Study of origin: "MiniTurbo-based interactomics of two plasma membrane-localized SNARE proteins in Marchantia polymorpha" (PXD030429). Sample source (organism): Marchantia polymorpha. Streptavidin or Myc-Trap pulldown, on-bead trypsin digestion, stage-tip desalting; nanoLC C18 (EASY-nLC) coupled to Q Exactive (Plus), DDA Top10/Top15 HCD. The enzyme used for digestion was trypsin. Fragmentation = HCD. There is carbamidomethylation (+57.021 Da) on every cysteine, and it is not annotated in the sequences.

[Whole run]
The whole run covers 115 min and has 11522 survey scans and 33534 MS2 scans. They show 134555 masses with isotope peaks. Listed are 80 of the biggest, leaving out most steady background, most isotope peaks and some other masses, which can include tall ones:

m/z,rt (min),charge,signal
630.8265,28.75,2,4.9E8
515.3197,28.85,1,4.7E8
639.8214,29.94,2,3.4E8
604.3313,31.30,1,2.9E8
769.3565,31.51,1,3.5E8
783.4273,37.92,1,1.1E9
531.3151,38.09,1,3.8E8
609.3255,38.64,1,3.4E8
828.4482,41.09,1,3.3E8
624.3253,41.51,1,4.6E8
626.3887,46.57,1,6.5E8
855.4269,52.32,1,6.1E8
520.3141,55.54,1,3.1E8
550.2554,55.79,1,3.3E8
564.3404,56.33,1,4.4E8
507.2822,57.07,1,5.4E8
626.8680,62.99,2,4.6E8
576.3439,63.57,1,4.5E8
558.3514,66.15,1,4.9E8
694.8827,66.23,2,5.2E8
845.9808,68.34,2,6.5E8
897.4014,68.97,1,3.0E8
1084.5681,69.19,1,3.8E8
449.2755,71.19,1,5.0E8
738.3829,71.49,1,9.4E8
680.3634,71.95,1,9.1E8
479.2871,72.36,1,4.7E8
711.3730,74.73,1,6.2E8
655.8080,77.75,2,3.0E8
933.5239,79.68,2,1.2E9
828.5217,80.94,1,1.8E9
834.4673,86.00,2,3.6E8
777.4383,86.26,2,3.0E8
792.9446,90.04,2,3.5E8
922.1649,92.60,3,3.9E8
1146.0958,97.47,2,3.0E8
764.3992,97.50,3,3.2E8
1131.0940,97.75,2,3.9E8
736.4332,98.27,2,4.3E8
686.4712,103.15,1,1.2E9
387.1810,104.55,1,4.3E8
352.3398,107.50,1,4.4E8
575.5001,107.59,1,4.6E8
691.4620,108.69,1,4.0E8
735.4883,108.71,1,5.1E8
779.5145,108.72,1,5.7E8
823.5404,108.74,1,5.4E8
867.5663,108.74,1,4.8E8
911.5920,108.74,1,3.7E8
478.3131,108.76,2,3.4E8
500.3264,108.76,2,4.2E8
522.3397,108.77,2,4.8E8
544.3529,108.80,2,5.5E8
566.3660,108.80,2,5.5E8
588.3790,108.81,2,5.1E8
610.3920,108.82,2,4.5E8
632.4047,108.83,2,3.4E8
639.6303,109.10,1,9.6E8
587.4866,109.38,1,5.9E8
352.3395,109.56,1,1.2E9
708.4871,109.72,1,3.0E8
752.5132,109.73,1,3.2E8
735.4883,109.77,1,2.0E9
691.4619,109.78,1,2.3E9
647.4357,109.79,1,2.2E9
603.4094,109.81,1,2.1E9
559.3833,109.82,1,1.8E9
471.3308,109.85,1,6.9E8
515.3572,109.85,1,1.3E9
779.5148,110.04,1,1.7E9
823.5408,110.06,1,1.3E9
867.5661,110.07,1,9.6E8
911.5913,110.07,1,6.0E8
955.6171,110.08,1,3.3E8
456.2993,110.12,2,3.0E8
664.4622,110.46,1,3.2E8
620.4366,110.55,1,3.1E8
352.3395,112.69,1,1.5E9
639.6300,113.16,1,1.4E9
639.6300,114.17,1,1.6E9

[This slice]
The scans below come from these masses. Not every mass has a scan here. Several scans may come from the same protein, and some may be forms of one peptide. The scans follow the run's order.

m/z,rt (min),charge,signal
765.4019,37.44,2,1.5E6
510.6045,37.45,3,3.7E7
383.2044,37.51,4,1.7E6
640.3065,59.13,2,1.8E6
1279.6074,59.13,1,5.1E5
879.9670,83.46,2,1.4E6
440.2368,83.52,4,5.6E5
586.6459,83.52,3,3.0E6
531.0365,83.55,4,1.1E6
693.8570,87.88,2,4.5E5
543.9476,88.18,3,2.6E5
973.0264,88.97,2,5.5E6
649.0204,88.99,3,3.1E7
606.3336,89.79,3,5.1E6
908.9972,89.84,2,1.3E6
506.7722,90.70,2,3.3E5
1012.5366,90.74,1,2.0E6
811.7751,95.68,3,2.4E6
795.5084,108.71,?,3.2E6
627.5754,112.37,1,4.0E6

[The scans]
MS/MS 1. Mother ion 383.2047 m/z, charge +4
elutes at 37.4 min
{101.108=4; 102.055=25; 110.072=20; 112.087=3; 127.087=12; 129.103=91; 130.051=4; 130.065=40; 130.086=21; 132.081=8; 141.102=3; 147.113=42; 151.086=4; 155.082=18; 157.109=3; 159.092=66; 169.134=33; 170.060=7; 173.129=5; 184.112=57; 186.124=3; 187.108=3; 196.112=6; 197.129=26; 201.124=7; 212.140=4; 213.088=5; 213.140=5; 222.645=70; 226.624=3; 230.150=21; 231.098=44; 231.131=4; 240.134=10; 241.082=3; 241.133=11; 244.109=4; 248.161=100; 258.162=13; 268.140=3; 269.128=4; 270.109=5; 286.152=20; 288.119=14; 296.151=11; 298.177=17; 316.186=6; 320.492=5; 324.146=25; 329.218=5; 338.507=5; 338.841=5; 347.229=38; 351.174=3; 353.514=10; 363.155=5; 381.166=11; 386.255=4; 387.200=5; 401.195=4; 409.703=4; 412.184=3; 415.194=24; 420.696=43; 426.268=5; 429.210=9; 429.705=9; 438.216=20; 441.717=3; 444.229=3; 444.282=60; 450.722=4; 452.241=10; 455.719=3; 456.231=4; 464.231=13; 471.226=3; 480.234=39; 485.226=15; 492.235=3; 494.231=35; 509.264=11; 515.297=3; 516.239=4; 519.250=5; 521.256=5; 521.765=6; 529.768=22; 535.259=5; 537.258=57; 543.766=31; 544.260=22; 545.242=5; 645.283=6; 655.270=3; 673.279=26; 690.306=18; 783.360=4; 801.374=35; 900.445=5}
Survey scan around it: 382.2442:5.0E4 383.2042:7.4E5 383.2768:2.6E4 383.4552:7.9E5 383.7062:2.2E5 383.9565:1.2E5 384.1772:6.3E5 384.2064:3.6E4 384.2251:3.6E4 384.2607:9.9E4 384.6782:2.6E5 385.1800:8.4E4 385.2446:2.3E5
Ions assigned:
248.161,y2
129.103,y1-H2O
222.645,y4++
159.092,immonium W
444.282,y4
147.113,y1
347.229,y3
494.231,b7++
801.374,b6
169.134,int. VP-CO
543.766,b8++
673.279,b5
197.129,int. VP
102.055,immonium E
415.194,b3
230.150,y2-H2O
130.086,y1-NH3
286.152,b2
298.177,int. PVT
485.226,b7-H2O++
201.124,int. VT
645.283,a5
329.218,y3-H2O
387.200,a3
173.129,int. VT-CO
426.268,y4-H2O
101.108,immonium K
269.128,b2-NH3
783.360,b6-H2O
231.131,y2-NH3
401.195,b6++
655.270,b5-H2O
268.140,b2-H2O
112.087,immonium R-NH3
Candidate: REEEEKWVPVTK (prob. 99%)

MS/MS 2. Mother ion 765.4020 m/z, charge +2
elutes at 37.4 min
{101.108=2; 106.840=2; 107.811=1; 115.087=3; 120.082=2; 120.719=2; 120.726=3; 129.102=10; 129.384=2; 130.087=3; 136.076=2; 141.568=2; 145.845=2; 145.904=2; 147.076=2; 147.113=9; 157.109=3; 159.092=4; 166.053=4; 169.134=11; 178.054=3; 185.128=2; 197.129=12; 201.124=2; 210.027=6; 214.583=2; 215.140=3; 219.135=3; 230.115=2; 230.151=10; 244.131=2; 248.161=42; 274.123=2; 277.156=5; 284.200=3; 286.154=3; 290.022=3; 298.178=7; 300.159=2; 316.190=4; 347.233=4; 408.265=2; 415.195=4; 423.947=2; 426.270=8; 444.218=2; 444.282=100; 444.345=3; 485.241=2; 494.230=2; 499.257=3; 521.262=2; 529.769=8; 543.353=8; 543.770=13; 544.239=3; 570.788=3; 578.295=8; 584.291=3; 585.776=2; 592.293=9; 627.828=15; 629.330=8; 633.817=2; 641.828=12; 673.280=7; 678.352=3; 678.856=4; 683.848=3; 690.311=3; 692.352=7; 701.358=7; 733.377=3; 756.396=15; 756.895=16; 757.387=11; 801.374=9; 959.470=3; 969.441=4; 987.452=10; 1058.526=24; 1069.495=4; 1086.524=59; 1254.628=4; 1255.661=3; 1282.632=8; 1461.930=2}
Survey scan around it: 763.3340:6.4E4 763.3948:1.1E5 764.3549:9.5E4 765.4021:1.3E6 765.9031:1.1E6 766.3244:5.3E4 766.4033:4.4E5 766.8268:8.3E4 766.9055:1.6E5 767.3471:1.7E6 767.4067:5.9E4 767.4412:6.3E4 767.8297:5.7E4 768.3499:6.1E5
Same neutral mass as scan 1, in a different charge state and at about the same time. Recurring here: that scan's b5, b6, b7++, b8++, y1, y2, y3 and y4.
Ions assigned:
444.282,y4
1086.524,b8
248.161,y2
1058.526,a8
756.895,precursor-NH3++
756.396,precursor-H2O++
543.770,b8++
641.828,b10++
197.129,int. VP
169.134,int. VP-CO
230.151,y2-H2O
987.452,b7
129.102,y1-H2O
592.293,b9++
147.113,y1
801.374,b6
1282.632,b10
426.270,y4-H2O
543.353,y5
298.178,int. PVT
673.280,b5
692.352,b11++
415.195,b3
678.856,y11-H2O++ isotope
159.092,immonium W
969.441,b7-H2O
347.233,y3
1069.495,b8-NH3
678.352,y11-H2O++
130.087,y1-NH3
683.848,b11-NH3++
544.239,b4
286.154,b2
494.230,b7++
201.124,int. VT
101.108,immonium K
Candidate: REEEEKWVPVTK (prob. 99%)

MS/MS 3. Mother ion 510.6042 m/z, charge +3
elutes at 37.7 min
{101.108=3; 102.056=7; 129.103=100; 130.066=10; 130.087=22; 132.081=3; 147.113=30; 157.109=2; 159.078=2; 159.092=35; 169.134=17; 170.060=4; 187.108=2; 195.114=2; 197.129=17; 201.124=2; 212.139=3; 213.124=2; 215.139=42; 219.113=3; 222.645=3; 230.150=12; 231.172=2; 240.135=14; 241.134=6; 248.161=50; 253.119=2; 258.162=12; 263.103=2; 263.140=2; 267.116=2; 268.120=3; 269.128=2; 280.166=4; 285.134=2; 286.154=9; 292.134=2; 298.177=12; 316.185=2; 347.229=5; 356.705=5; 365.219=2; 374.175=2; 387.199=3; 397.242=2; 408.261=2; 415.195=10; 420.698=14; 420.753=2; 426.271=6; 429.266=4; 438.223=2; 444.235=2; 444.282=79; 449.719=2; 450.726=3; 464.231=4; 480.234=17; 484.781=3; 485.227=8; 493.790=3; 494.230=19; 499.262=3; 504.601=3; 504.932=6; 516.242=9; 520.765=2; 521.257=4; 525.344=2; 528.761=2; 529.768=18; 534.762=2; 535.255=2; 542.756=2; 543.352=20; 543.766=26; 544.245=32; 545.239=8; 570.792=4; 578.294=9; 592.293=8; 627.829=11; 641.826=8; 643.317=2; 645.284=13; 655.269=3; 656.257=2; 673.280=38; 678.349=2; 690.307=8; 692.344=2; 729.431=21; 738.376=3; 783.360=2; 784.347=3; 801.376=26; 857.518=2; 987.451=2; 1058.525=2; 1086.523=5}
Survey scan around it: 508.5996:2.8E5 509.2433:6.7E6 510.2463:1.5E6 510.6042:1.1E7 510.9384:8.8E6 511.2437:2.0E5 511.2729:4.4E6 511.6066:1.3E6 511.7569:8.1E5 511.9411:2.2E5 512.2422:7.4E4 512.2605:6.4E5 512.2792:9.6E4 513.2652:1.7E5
Same neutral mass as scan 1, at another charge and at about the same time. Shared peaks include scan 1's b6, b7++, b8++, y1, y2, y3, y4 and y4++.
Ions assigned:
129.103,y1-H2O
444.282,y4
248.161,y2
673.280,b5
159.092,immonium W
147.113,y1
543.766,b8++
801.376,b6
130.087,y1-NH3
729.431,y6
543.352,y5
494.230,b7++
169.134,int. VP-CO
197.129,int. VP
645.284,a5
298.177,int. PVT
230.150,y2-H2O
415.195,b3
286.154,b2
641.826,b10++
485.227,b7-H2O++
592.293,b9++
102.056,immonium E
426.271,y4-H2O
504.932,precursor-NH3+++
356.705,y6-NH3++
1086.523,b8
347.229,y3
280.166,int. PVT-H2O
429.266,y7++
493.790,y8++
655.269,b5-H2O
222.645,y4++
387.199,a3
484.781,y8-H2O++
504.601,precursor-H2O+++
101.108,immonium K
784.347,b6-NH3
535.255,b8-NH3++
1058.525,a8
269.128,b2-NH3
987.451,b7
397.242,int. VPVT
656.257,b5-NH3
525.344,y5-H2O
420.753,y7-NH3++
678.349,y11-H2O++
692.344,b11++
365.219,y6++
201.124,int. VT
783.360,b6-H2O
534.762,b8-H2O++
Candidate: REEEEKWVPVTK (prob. 99%)

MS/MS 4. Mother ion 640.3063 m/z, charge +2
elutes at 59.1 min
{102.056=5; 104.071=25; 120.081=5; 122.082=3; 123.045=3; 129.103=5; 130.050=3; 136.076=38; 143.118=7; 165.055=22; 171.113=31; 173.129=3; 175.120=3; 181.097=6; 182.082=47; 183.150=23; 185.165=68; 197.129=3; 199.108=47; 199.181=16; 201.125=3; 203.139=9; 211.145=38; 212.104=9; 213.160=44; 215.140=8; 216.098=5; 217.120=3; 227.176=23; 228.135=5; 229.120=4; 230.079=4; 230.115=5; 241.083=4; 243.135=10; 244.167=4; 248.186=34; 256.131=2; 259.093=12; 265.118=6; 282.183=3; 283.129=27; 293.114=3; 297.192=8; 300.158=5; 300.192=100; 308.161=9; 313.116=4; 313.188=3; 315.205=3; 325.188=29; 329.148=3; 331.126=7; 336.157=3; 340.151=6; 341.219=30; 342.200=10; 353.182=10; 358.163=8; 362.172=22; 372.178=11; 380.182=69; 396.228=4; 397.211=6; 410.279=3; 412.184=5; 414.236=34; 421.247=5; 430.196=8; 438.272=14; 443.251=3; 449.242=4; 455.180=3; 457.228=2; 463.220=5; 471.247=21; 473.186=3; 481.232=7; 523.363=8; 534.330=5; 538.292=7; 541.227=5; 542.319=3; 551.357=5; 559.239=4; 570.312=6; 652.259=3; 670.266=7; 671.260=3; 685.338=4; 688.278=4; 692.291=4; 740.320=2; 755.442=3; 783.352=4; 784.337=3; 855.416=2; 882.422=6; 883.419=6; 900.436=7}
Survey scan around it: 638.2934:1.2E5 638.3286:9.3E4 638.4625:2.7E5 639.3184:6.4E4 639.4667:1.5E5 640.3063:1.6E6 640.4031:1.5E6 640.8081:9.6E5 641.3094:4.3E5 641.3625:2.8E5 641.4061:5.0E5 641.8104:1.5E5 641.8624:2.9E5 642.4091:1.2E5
Ions assigned:
380.182,y3
185.165,a2
182.082,y1
213.160,b2
136.076,immonium Y
283.129,y2
362.172,y3-H2O
471.247,b4
372.178,int. LEE
342.200,b3
358.163,int. EEV
430.196,int. VDNT
481.232,y4
900.436,b8
331.126,int. DNT
265.118,y2-H2O
883.419,b8-H2O isotope
882.422,b8-H2O
570.312,b5
340.151,int. EEV-H2O
463.220,y4-H2O
102.056,immonium E
300.158,int. TPT
685.338,b6
313.116,int. DNT-H2O
692.291,y6-H2O
443.251,a4
329.148,int. VDN
473.186,int. EEVD
542.319,a5
Candidate: VLEEVDNTPTY (prob. 99%)

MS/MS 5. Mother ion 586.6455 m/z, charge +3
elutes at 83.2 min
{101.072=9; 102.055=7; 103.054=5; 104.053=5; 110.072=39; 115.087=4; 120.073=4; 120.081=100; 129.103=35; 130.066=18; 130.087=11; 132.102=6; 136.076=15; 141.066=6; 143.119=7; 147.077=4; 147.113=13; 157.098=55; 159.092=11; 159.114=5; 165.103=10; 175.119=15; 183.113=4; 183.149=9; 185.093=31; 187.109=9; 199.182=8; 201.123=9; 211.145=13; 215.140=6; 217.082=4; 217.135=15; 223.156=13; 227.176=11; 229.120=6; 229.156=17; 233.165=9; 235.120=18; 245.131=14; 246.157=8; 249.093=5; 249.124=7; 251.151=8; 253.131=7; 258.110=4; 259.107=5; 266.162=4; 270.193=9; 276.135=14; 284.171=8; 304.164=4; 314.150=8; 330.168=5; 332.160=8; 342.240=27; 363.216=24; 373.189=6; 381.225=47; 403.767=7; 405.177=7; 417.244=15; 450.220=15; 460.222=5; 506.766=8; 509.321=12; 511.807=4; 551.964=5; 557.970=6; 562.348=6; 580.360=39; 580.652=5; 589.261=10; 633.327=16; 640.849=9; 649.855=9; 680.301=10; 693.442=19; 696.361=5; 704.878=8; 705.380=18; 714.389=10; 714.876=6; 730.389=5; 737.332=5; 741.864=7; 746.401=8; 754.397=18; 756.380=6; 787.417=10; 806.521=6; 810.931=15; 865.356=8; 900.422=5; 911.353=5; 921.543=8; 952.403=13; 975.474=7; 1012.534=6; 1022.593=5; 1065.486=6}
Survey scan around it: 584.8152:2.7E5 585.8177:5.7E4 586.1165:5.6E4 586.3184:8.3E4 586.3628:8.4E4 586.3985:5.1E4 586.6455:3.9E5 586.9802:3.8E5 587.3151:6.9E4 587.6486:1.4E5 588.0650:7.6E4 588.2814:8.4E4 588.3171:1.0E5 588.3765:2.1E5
Ions assigned:
120.081,immonium F
157.098,a2
381.225,y3
110.072,immonium H
580.360,y5
129.103,y1-H2O
185.093,b2
363.216,y3-H2O
693.442,y6
705.380,y12-NH3++
235.120,int. PH
217.135,int. PF-CO
276.135,int. FQ
245.131,int. PF
147.113,y1
952.403,b8
509.321,y4
130.087,y1-NH3
227.176,int. LL
589.261,b5
787.417,y13++
101.072,immonium Q
649.855,y11++
640.849,y11-H2O++
201.123,int. DL-CO
199.182,int. LL-CO
704.878,y12-H2O++
332.160,b3
284.171,y2
921.543,y8
314.150,b3-H2O
405.177,int. FQE
403.767,y7++
249.124,int. FT
102.055,immonium E
1065.486,b9
373.189,int. PFQ
806.521,y7
229.120,int. DL
1022.593,y9
580.652,precursor-H2O+++
460.222,b4
330.168,int. TDL
258.110,int. QE
217.082,int. TD
266.162,y2-H2O
304.164,a3
511.807,y9++
Candidate: SPFQEFTDLLAKPHK (prob. 99%)

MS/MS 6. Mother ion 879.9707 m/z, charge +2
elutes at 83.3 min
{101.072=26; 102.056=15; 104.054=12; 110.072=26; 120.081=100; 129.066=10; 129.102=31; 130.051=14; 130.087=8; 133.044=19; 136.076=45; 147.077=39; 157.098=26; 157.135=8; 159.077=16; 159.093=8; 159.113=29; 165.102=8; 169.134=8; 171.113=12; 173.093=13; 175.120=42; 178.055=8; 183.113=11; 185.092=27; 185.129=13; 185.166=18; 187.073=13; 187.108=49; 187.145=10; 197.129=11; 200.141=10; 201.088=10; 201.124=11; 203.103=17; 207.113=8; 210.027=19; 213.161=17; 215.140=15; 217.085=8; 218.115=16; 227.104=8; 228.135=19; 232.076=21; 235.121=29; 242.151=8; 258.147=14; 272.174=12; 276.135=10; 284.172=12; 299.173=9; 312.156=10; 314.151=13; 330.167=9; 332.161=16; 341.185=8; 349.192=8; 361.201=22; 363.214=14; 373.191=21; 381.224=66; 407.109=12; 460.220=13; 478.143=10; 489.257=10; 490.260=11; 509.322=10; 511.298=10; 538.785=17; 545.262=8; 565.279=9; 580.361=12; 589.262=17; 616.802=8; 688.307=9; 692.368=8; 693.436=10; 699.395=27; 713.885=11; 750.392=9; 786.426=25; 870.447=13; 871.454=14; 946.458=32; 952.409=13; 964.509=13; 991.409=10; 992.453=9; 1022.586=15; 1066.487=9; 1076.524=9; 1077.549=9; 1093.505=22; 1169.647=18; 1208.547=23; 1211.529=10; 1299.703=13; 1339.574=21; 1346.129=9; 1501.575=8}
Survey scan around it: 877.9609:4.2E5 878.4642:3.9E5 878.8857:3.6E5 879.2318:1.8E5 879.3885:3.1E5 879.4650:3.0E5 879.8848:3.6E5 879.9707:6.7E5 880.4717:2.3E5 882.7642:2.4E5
Ions assigned:
120.081,immonium F
381.224,y3
129.102,y1-H2O
185.092,b2
157.098,a2
101.072,immonium Q
110.072,immonium H
373.191,int. PFQ
1169.647,y10
589.262,b5
332.161,b3
1022.586,y9
102.056,immonium E
363.214,y3-H2O
460.220,b4
870.447,precursor-H2O++
952.409,b8
314.151,b3-H2O
580.361,y5
284.172,y2
713.885,y12++
312.156,int. TDL-H2O
693.436,y6
509.322,y4
330.167,int. TDL
130.087,y1-NH3
Candidate: SPFQEFTDLLAKPHK at M+1 (prob. 99%)

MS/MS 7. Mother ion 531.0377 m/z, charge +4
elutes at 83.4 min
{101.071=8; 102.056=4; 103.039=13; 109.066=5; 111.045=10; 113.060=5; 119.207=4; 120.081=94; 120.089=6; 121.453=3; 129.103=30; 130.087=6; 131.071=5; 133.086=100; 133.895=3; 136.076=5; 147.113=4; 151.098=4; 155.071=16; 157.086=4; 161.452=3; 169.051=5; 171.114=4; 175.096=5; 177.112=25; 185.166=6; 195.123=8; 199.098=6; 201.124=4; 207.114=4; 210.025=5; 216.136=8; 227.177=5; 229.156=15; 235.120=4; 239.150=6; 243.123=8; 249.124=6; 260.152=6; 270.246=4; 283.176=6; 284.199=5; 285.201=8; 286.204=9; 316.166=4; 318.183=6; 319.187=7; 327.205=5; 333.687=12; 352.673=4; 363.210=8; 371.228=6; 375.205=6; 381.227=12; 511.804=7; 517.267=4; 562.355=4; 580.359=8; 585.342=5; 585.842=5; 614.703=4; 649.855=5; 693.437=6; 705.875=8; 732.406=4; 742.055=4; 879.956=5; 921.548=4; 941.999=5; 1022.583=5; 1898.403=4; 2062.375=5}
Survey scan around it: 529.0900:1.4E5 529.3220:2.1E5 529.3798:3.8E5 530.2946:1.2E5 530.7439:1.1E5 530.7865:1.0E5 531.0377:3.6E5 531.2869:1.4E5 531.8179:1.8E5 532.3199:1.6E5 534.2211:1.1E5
Ions assigned:
120.081,immonium F
129.103,y1-H2O
381.227,y3
101.071,immonium Q
363.210,b3
580.359,y5
511.804,y9++
693.437,y6
130.087,y1-NH3
585.842,y10++ isotope
649.855,y11++
1022.583,y9
585.342,y10++
921.548,y8
102.056,immonium E
207.114,a2
147.113,y1
Candidate: FSKSPFQEFTDLLAKPHK at M+1 (prob. 95%)

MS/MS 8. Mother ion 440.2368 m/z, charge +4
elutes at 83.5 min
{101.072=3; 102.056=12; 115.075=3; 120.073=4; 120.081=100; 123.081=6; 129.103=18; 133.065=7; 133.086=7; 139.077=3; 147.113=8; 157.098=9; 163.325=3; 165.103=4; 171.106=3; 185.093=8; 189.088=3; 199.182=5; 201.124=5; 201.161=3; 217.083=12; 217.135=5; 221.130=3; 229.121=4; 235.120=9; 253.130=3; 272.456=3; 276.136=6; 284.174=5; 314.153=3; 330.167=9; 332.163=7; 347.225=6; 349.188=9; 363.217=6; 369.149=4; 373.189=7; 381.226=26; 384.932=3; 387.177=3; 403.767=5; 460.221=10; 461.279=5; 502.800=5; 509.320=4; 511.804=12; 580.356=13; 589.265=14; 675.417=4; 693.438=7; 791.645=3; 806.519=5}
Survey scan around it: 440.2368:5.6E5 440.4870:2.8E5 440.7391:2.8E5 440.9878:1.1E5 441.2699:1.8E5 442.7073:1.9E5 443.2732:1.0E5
The same neutral mass as scan 5, in a different charge state and at about the same time. The peaks in common include scan 5's y2, y3, y4, y5, y6, y7, y7++ and y9++.
Ions assigned:
120.081,immonium F
381.226,y3
129.103,y1-H2O
589.265,b5
580.356,y5
511.804,y9++
217.083,int. TD
102.056,immonium E
460.221,b4
235.120,int. PH
157.098,a2
330.167,int. TDL
185.093,b2
147.113,y1
332.163,b3
693.438,y6
373.189,int. PFQ
276.136,int. FQ
363.217,y3-H2O
347.225,y6++
201.124,int. DL-CO
502.800,y9-H2O++
403.767,y7++
806.519,y7
461.279,y8++
284.174,y2
229.121,int. DL
509.320,y4
314.153,b3-H2O
189.088,int. TD-CO
101.072,immonium Q
Candidate: SPFQEFTDLLAKPHK (prob. 99%)

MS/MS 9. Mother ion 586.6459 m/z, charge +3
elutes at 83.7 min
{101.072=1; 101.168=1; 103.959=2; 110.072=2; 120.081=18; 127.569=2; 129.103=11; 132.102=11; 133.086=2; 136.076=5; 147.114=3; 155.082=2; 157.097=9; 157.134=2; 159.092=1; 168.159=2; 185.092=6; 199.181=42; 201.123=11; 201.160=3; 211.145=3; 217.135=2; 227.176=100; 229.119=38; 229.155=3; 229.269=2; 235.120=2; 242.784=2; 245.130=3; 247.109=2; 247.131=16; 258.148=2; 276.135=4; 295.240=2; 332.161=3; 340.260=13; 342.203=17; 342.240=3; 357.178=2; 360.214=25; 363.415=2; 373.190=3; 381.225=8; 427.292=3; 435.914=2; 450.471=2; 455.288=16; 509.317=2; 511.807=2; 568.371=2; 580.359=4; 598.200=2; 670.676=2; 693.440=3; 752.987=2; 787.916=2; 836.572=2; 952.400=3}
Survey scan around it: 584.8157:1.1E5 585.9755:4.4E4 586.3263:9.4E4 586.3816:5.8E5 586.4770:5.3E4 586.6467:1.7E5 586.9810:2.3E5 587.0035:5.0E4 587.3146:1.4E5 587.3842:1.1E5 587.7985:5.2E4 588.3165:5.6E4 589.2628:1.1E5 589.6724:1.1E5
Same precursor as scan 5. Recurring here: that scan's b3, b8, y1, y3, y4, y5, y6 and y9++.
Ions assigned:
120.081,immonium F
129.103,y1-H2O
157.097,a2
381.225,y3
185.092,b2
580.359,y5
693.440,y6
147.114,y1
952.400,b8
332.161,b3
509.317,y4
110.072,immonium H
511.807,y9++
101.072,immonium Q
Candidate: SPFQEFTDLLAKPHK (prob. 90%)

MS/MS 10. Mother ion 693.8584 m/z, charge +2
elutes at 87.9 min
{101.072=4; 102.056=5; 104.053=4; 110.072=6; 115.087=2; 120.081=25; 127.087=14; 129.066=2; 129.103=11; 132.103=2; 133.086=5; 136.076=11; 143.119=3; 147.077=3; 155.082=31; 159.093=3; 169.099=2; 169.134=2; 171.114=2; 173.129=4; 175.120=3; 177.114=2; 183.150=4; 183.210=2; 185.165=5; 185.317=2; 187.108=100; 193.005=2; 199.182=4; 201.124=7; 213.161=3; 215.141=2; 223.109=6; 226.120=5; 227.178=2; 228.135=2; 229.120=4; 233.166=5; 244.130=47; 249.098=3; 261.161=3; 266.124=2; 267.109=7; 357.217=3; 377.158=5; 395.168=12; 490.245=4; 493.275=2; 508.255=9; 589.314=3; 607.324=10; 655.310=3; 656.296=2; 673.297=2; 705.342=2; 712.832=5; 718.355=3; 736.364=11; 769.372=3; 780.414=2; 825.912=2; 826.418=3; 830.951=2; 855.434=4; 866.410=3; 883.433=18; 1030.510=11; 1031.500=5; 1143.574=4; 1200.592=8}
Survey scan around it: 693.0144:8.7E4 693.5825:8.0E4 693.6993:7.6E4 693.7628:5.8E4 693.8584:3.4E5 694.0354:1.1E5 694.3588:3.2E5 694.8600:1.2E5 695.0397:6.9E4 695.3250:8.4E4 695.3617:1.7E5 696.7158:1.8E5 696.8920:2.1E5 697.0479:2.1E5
Ions assigned:
187.108,y2
244.130,y3
155.082,int. GP
120.081,immonium F
883.433,b7
127.087,int. GP-CO
395.168,b3
1030.510,b8
736.364,b6
607.324,b5
508.255,b4
1200.592,b10
267.109,b2
201.124,int. VE-CO
110.072,immonium H
102.056,a1
377.158,b3-H2O
185.165,int. IV-CO
233.166,int. FL-CO
226.120,y3-H2O
1143.574,b9
101.072,immonium Q
855.434,a7
229.120,int. VE
490.245,b4-H2O
589.314,b5-H2O
357.217,y4
866.410,b7-NH3
718.355,b6-H2O
261.161,int. FL
249.098,b2-H2O
213.161,int. IV
143.119,int. LG-CO
171.114,int. LG
266.124,int. HQ
169.099,y2-H2O
Candidate: EHQIVEFFLGPA (prob. 99%)

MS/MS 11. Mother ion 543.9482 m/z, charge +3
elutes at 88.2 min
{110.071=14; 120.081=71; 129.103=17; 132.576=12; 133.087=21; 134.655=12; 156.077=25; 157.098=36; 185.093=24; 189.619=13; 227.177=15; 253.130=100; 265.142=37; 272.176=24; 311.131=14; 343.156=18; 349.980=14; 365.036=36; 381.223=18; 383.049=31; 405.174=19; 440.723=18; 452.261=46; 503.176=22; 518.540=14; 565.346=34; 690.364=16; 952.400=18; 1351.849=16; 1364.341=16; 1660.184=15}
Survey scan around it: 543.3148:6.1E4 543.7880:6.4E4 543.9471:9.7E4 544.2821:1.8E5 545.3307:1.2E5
Against scan 5, this peptide measures about 128.09 Da lighter. Recurring here: that scan's b2 and b8. Moved by the same mass: scan 5's y2 to 156.077 (y1 here), y3 to 253.130 (y2 here), y4 to 381.223 (y3 here), y5 to 452.261 (y4 here), y6 to 565.346 (y5 here).
Ions assigned:
253.130,y2
120.081,immonium F
452.261,y4
157.098,a2
565.346,y5
156.077,y1
185.093,b2
405.174,int. FQE
381.223,y3
952.400,b8
227.177,int. LL
110.071,immonium H
Candidate: SPFQEFTDLLAKPH (prob. 99%)

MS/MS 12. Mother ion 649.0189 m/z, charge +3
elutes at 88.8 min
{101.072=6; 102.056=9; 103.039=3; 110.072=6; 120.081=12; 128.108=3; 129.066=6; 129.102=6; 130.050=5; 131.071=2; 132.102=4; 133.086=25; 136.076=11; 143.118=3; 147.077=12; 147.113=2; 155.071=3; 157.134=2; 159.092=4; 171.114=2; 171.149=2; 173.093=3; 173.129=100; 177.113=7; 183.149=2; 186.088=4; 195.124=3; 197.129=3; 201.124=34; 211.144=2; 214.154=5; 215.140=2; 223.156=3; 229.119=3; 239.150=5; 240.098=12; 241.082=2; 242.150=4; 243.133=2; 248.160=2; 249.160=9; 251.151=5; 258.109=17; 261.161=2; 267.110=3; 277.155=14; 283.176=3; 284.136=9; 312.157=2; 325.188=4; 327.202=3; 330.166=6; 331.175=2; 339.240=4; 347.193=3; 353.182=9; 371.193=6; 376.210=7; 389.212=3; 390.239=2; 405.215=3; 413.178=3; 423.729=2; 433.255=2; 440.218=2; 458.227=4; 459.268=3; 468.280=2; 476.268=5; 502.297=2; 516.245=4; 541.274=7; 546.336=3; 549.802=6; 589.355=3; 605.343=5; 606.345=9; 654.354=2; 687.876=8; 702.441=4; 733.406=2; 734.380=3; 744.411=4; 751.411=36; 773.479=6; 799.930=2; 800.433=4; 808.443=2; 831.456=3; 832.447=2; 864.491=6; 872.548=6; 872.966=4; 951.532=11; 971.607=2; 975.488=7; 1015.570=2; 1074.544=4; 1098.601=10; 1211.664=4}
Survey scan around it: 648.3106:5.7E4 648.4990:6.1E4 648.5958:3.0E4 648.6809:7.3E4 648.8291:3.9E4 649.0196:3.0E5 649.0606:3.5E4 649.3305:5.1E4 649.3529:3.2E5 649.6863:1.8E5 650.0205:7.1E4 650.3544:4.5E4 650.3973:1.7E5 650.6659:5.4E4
Ions assigned:
173.129,a2
751.411,y6
201.124,b2
258.109,int. EQ
277.155,int. IY
147.077,y1
240.098,int. EQ-H2O
120.081,immonium F
951.532,y8
136.076,immonium Y
1098.601,y9
249.160,int. IY-CO
606.345,y10++
102.056,immonium E
284.136,y2
353.182,int. LEQ-H2O
687.876,y11++
376.210,y6++
541.274,y4
371.193,int. LEQ
129.066,y1-H2O
864.491,y7
110.072,immonium H
101.072,immonium Q
330.166,b3
549.802,y9++
605.343,int. PIKEH
476.268,y8++
130.050,y1-NH3
214.154,int. QI-CO
242.150,int. QI
458.227,b4
1211.664,y10
800.433,y13-NH3++ isotope
872.966,y14++
744.411,y12++
339.240,int. PIK
413.178,y3
734.380,b6
831.456,b14++
405.215,int. QIY
267.110,y2-NH3
799.930,y13-NH3++
243.133,int. LE
390.239,int. IYL
215.140,int. LE-CO
733.406,y6-H2O
183.149,int. LP-CO
261.161,int. LF
440.218,b4-H2O
312.157,b3-H2O
211.144,int. LP
654.354,y5
808.443,y13++
468.280,int. PIKE
Candidate: SLEQIYLFSLPIKEHQ (prob. 99%)

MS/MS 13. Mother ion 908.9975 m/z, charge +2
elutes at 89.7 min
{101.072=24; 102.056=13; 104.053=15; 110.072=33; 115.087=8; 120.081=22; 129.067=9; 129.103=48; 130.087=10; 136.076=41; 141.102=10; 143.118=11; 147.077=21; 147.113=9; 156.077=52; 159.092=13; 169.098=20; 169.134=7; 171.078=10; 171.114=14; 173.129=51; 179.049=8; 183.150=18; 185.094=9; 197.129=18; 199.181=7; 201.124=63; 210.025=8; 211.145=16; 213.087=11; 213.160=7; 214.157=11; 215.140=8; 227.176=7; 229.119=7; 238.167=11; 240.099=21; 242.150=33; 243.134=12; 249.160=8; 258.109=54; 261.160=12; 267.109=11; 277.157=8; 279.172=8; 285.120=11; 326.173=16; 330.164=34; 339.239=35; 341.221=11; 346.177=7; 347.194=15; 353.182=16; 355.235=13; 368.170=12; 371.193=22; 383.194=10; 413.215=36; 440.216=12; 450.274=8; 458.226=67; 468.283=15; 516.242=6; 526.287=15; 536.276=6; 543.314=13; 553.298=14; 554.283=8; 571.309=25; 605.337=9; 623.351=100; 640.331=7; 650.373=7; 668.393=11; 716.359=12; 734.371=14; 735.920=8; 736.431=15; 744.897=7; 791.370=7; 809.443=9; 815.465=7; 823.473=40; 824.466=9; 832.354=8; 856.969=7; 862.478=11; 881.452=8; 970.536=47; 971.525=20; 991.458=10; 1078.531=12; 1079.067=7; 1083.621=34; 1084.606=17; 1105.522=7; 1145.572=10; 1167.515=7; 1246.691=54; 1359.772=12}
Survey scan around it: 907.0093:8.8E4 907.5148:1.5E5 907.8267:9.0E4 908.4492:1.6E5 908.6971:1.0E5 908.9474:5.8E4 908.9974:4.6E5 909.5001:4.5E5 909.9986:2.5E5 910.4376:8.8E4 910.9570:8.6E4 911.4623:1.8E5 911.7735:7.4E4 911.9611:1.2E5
Relative to scan 12, the neutral mass is about 128.05 Da lighter. The peaks in common include scan 12's b2, b3, b4 and b6. Moved by the same mass: that scan's y2 to 156.077 (y1 here), y3 to 285.120 (y2 here), y4 to 413.215 (y3 here), y6 to 623.351 (y5 here), y7 to 736.431 (y6 here).
Ions assigned:
623.351,y5
458.226,b4
201.124,b2
258.109,int. EQ
1246.691,y10
156.077,y1
173.129,a2
970.536,y8
136.076,immonium Y
823.473,y7
413.215,y3
339.239,int. PIK
330.164,b3
1083.621,y9
110.072,immonium H
242.150,int. QI
571.309,b5
101.072,immonium Q
120.081,immonium F
371.193,int. LEQ
240.099,int. EQ-H2O
183.150,int. LP-CO
211.145,int. LP
353.182,int. LEQ-H2O
736.431,y6
468.283,int. PIKE
553.298,b5-H2O
734.371,b6
543.314,a5
102.056,immonium E
440.216,b4-H2O
1359.772,y11
716.359,b6-H2O
243.134,int. LE
261.160,int. LF
214.157,int. QI-CO
285.120,y2
267.109,y2-H2O
605.337,y5-H2O
215.140,int. LE-CO
249.160,int. IY-CO
277.157,int. IY
554.283,b5-NH3
856.969,y14-NH3++
Candidate: SLEQIYLFSLPIKEH (prob. 99%)

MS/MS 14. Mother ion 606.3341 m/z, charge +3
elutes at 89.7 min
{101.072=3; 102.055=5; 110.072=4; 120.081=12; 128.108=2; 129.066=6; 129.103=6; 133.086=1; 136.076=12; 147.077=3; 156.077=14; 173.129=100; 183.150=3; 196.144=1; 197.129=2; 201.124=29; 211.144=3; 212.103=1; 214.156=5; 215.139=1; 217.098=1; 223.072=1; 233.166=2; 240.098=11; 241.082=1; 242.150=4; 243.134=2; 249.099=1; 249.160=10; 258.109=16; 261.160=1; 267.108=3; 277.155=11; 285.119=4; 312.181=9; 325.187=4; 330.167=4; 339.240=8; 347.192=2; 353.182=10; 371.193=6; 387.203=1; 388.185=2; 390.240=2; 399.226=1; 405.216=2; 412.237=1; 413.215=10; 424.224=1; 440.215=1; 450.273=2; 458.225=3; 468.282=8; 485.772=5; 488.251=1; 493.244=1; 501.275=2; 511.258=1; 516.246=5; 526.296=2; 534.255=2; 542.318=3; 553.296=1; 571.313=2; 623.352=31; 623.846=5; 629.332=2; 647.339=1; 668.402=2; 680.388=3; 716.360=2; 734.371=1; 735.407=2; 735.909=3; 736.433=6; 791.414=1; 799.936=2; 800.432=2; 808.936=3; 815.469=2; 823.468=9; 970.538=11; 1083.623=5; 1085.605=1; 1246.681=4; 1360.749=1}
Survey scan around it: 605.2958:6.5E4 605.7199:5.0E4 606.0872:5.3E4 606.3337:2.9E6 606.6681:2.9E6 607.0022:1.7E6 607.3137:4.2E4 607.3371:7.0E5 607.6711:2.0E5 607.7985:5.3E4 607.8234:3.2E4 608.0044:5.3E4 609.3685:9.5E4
The same neutral mass as scan 13, at another charge and at about the same time. Recurring here: that scan's y2, y3, y5, y6, y7, y8, y9 and y10.
Ions assigned:
173.129,a2
623.352,y5
201.124,b2
258.109,int. EQ
156.077,y1
136.076,immonium Y
120.081,immonium F
240.098,int. EQ-H2O
277.155,int. IY
970.538,y8
413.215,y3
249.160,int. IY-CO
353.182,int. LEQ-H2O
823.468,y7
312.181,y5++
468.282,int. PIKE
339.240,int. PIK
371.193,int. LEQ
736.433,y6
214.156,int. QI-CO
623.846,y10++
485.772,y8++
102.055,immonium E
1083.623,y9
110.072,immonium H
285.119,y2
1246.681,y10
330.167,b3
242.150,int. QI
680.388,y11++
735.909,y12-NH3++
267.108,y2-H2O
211.144,int. LP
183.150,int. LP-CO
458.225,b4
542.318,y9++
808.936,y13++
101.072,immonium Q
405.216,int. QIY
526.296,y4
735.407,y12-H2O++
571.313,b5
390.240,int. IYL
534.255,int. EQIY
800.432,y13-NH3++
233.166,int. LF-CO
716.360,b6-H2O
243.134,int. LE
799.936,y13-H2O++
412.237,y7++
215.139,int. LE-CO
734.371,b6
424.224,int. YLF
261.160,int. LF
553.296,b5-H2O
511.258,int. YLFS
440.215,b4-H2O
Candidate: SLEQIYLFSLPIKEH (prob. 99%)

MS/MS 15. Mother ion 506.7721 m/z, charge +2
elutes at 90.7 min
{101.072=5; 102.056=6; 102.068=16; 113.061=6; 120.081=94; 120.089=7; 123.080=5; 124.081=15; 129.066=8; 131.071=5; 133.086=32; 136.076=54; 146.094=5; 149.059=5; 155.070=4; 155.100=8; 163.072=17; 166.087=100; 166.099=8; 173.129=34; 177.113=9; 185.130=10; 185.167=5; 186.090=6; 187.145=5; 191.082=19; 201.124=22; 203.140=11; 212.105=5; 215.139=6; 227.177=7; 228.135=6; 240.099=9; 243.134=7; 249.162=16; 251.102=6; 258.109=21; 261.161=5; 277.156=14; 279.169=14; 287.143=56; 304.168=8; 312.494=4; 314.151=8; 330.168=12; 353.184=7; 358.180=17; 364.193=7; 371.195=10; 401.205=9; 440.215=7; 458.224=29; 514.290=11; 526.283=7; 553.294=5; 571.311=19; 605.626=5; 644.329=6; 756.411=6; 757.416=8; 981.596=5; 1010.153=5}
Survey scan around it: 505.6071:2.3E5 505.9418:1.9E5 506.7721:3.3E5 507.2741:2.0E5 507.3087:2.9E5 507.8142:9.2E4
Compared with scan 13, this peptide measures about 804.45 Da lighter. Recurring here: that scan's b2, b3, b4 and b5. Moved by the same mass: that scan's y8 to 166.087 (y1 here), y9 to 279.169 (y2 here).
Ions assigned:
166.087,y1
120.081,immonium F
136.076,immonium Y
173.129,a2
458.224,b4
201.124,b2
258.109,int. EQ
571.311,b5
249.162,int. IY-CO
277.156,int. IY
279.169,y2
330.168,b3
371.195,int. LEQ
240.099,int. EQ-H2O
353.184,int. LEQ-H2O
440.215,b4-H2O
243.134,int. LE
102.056,immonium E
215.139,int. LE-CO
553.294,b5-H2O
261.161,y2-H2O
101.072,immonium Q
Candidate: SLEQIYLF (prob. 99%)

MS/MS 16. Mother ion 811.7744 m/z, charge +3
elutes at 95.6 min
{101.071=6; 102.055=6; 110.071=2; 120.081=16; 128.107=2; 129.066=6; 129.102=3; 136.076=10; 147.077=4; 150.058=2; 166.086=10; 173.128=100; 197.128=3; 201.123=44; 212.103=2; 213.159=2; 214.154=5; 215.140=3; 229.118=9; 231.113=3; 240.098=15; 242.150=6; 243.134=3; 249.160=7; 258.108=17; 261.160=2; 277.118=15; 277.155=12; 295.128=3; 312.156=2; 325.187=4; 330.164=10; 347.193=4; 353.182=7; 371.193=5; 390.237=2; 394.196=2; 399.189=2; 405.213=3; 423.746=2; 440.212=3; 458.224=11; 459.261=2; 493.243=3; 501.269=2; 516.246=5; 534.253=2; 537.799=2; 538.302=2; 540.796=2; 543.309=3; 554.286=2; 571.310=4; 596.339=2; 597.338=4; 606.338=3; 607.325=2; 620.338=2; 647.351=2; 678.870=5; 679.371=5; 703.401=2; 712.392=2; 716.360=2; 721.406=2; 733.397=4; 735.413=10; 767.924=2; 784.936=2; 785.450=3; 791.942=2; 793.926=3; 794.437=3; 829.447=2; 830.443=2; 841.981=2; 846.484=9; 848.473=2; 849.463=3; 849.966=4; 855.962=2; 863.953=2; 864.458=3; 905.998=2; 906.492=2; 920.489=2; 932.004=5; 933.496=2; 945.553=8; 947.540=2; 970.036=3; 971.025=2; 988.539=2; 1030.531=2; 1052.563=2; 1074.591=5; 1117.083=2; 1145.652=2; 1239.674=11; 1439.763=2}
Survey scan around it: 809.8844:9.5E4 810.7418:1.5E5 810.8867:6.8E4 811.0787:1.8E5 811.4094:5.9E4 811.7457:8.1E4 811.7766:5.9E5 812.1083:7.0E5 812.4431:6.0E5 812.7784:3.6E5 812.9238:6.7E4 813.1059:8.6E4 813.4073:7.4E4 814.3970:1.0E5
Compared with scan 12, this peptide measures about 488.27 Da heavier. Shared peaks include scan 12's b2, b3 and b4. Shifted by that mass, divided by the ion's charge: scan 12's y6 to 1239.674 (y10 here), y6++ to 620.338 (y10++ here), y9++ to 793.926 (y13++ here), y11++ to 932.004 (y15++ here), y12++ to 988.539 (y16++ here).
Ions assigned:
173.128,a2
201.123,b2
258.108,int. EQ
120.081,immonium F
277.118,y2-H2O
240.098,int. EQ-H2O
277.155,int. IY
1239.674,y10
458.224,b4
136.076,immonium Y
166.086,y1
330.164,b3
229.118,int. VE
353.182,int. LEQ-H2O
249.160,int. IY-CO
242.150,int. QI
102.055,immonium E
101.071,immonium Q
371.193,int. LEQ
932.004,y15++
214.154,int. QI-CO
733.397,int. PIKEHQ
571.310,b5
295.128,y2
405.213,int. QIY
215.140,int. LE-CO
243.134,int. LE
543.309,a5
793.926,y13++
440.212,b4-H2O
620.338,y10++
554.286,b5-NH3
988.539,y16++
390.237,int. IYL
784.936,y13-H2O++
1439.763,y12
1117.083,y18++
534.253,int. EQIY
261.160,int. LF
110.071,immonium H
312.156,b3-H2O
830.443,b7-NH3
394.196,y3
716.360,b6-H2O
829.447,b7-H2O
1052.563,y17++
213.159,int. IV
Candidate: SLEQIYLFSLPIKEHQIVEF (prob. 99%)

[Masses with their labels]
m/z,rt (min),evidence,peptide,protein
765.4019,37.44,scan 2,REEEEKWVPVTK,Small ribosomal subunit protein uS5 (A0A176W7S6)
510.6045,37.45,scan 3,REEEEKWVPVTK,Small ribosomal subunit protein uS5 (A0A176W7S6)
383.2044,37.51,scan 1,REEEEKWVPVTK,Small ribosomal subunit protein uS5 (A0A176W7S6)
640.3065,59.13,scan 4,VLEEVDNTPTY,a variant or close relative of Small ribosomal subunit protein uS5 (A0A176W7S6)
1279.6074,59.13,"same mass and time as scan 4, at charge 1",VLEEVDNTPTY,a variant or close relative of Small ribosomal subunit protein uS5 (A0A176W7S6)
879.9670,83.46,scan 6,SPFQEFTDLLAKPHK at M+1,a variant or close relative of Small ribosomal subunit protein uS5 (A0A176W7S6)
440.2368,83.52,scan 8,SPFQEFTDLLAKPHK,a variant or close relative of Small ribosomal subunit protein uS5 (A0A176W7S6)
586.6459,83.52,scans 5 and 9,SPFQEFTDLLAKPHK,a variant or close relative of Small ribosomal subunit protein uS5 (A0A176W7S6)
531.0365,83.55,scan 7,FSKSPFQEFTDLLAKPHK at M+1,a variant or close relative of Small ribosomal subunit protein uS5 (A0A176W7S6)
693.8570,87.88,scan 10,EHQIVEFFLGPA,Small ribosomal subunit protein uS5 (A0A176W7S6)
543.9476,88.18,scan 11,SPFQEFTDLLAKPH,a variant or close relative of Small ribosomal subunit protein uS5 (A0A176W7S6)
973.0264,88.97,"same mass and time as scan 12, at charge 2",SLEQIYLFSLPIKEHQ,Small ribosomal subunit protein uS5 (A0A176W7S6)
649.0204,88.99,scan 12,SLEQIYLFSLPIKEHQ,Small ribosomal subunit protein uS5 (A0A176W7S6)
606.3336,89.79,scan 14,SLEQIYLFSLPIKEH,Small ribosomal subunit protein uS5 (A0A176W7S6)
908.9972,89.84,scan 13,SLEQIYLFSLPIKEH,Small ribosomal subunit protein uS5 (A0A176W7S6)
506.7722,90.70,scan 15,SLEQIYLF,Small ribosomal subunit protein uS5 (A0A176W7S6)
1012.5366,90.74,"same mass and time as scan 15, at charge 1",SLEQIYLF,Small ribosomal subunit protein uS5 (A0A176W7S6)
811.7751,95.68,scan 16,SLEQIYLFSLPIKEHQIVEF,Small ribosomal subunit protein uS5 (A0A176W7S6)
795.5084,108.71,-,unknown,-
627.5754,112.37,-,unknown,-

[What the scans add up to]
- Scans 1, 2, 3, 4, 5, 6, 7, 8, 9, 10, 11, 12, 13, 14, 15 and 16: 10 peptides of Small ribosomal subunit protein uS5 (AXG93_1390s1030, A0A176W7S6) or of its close relatives.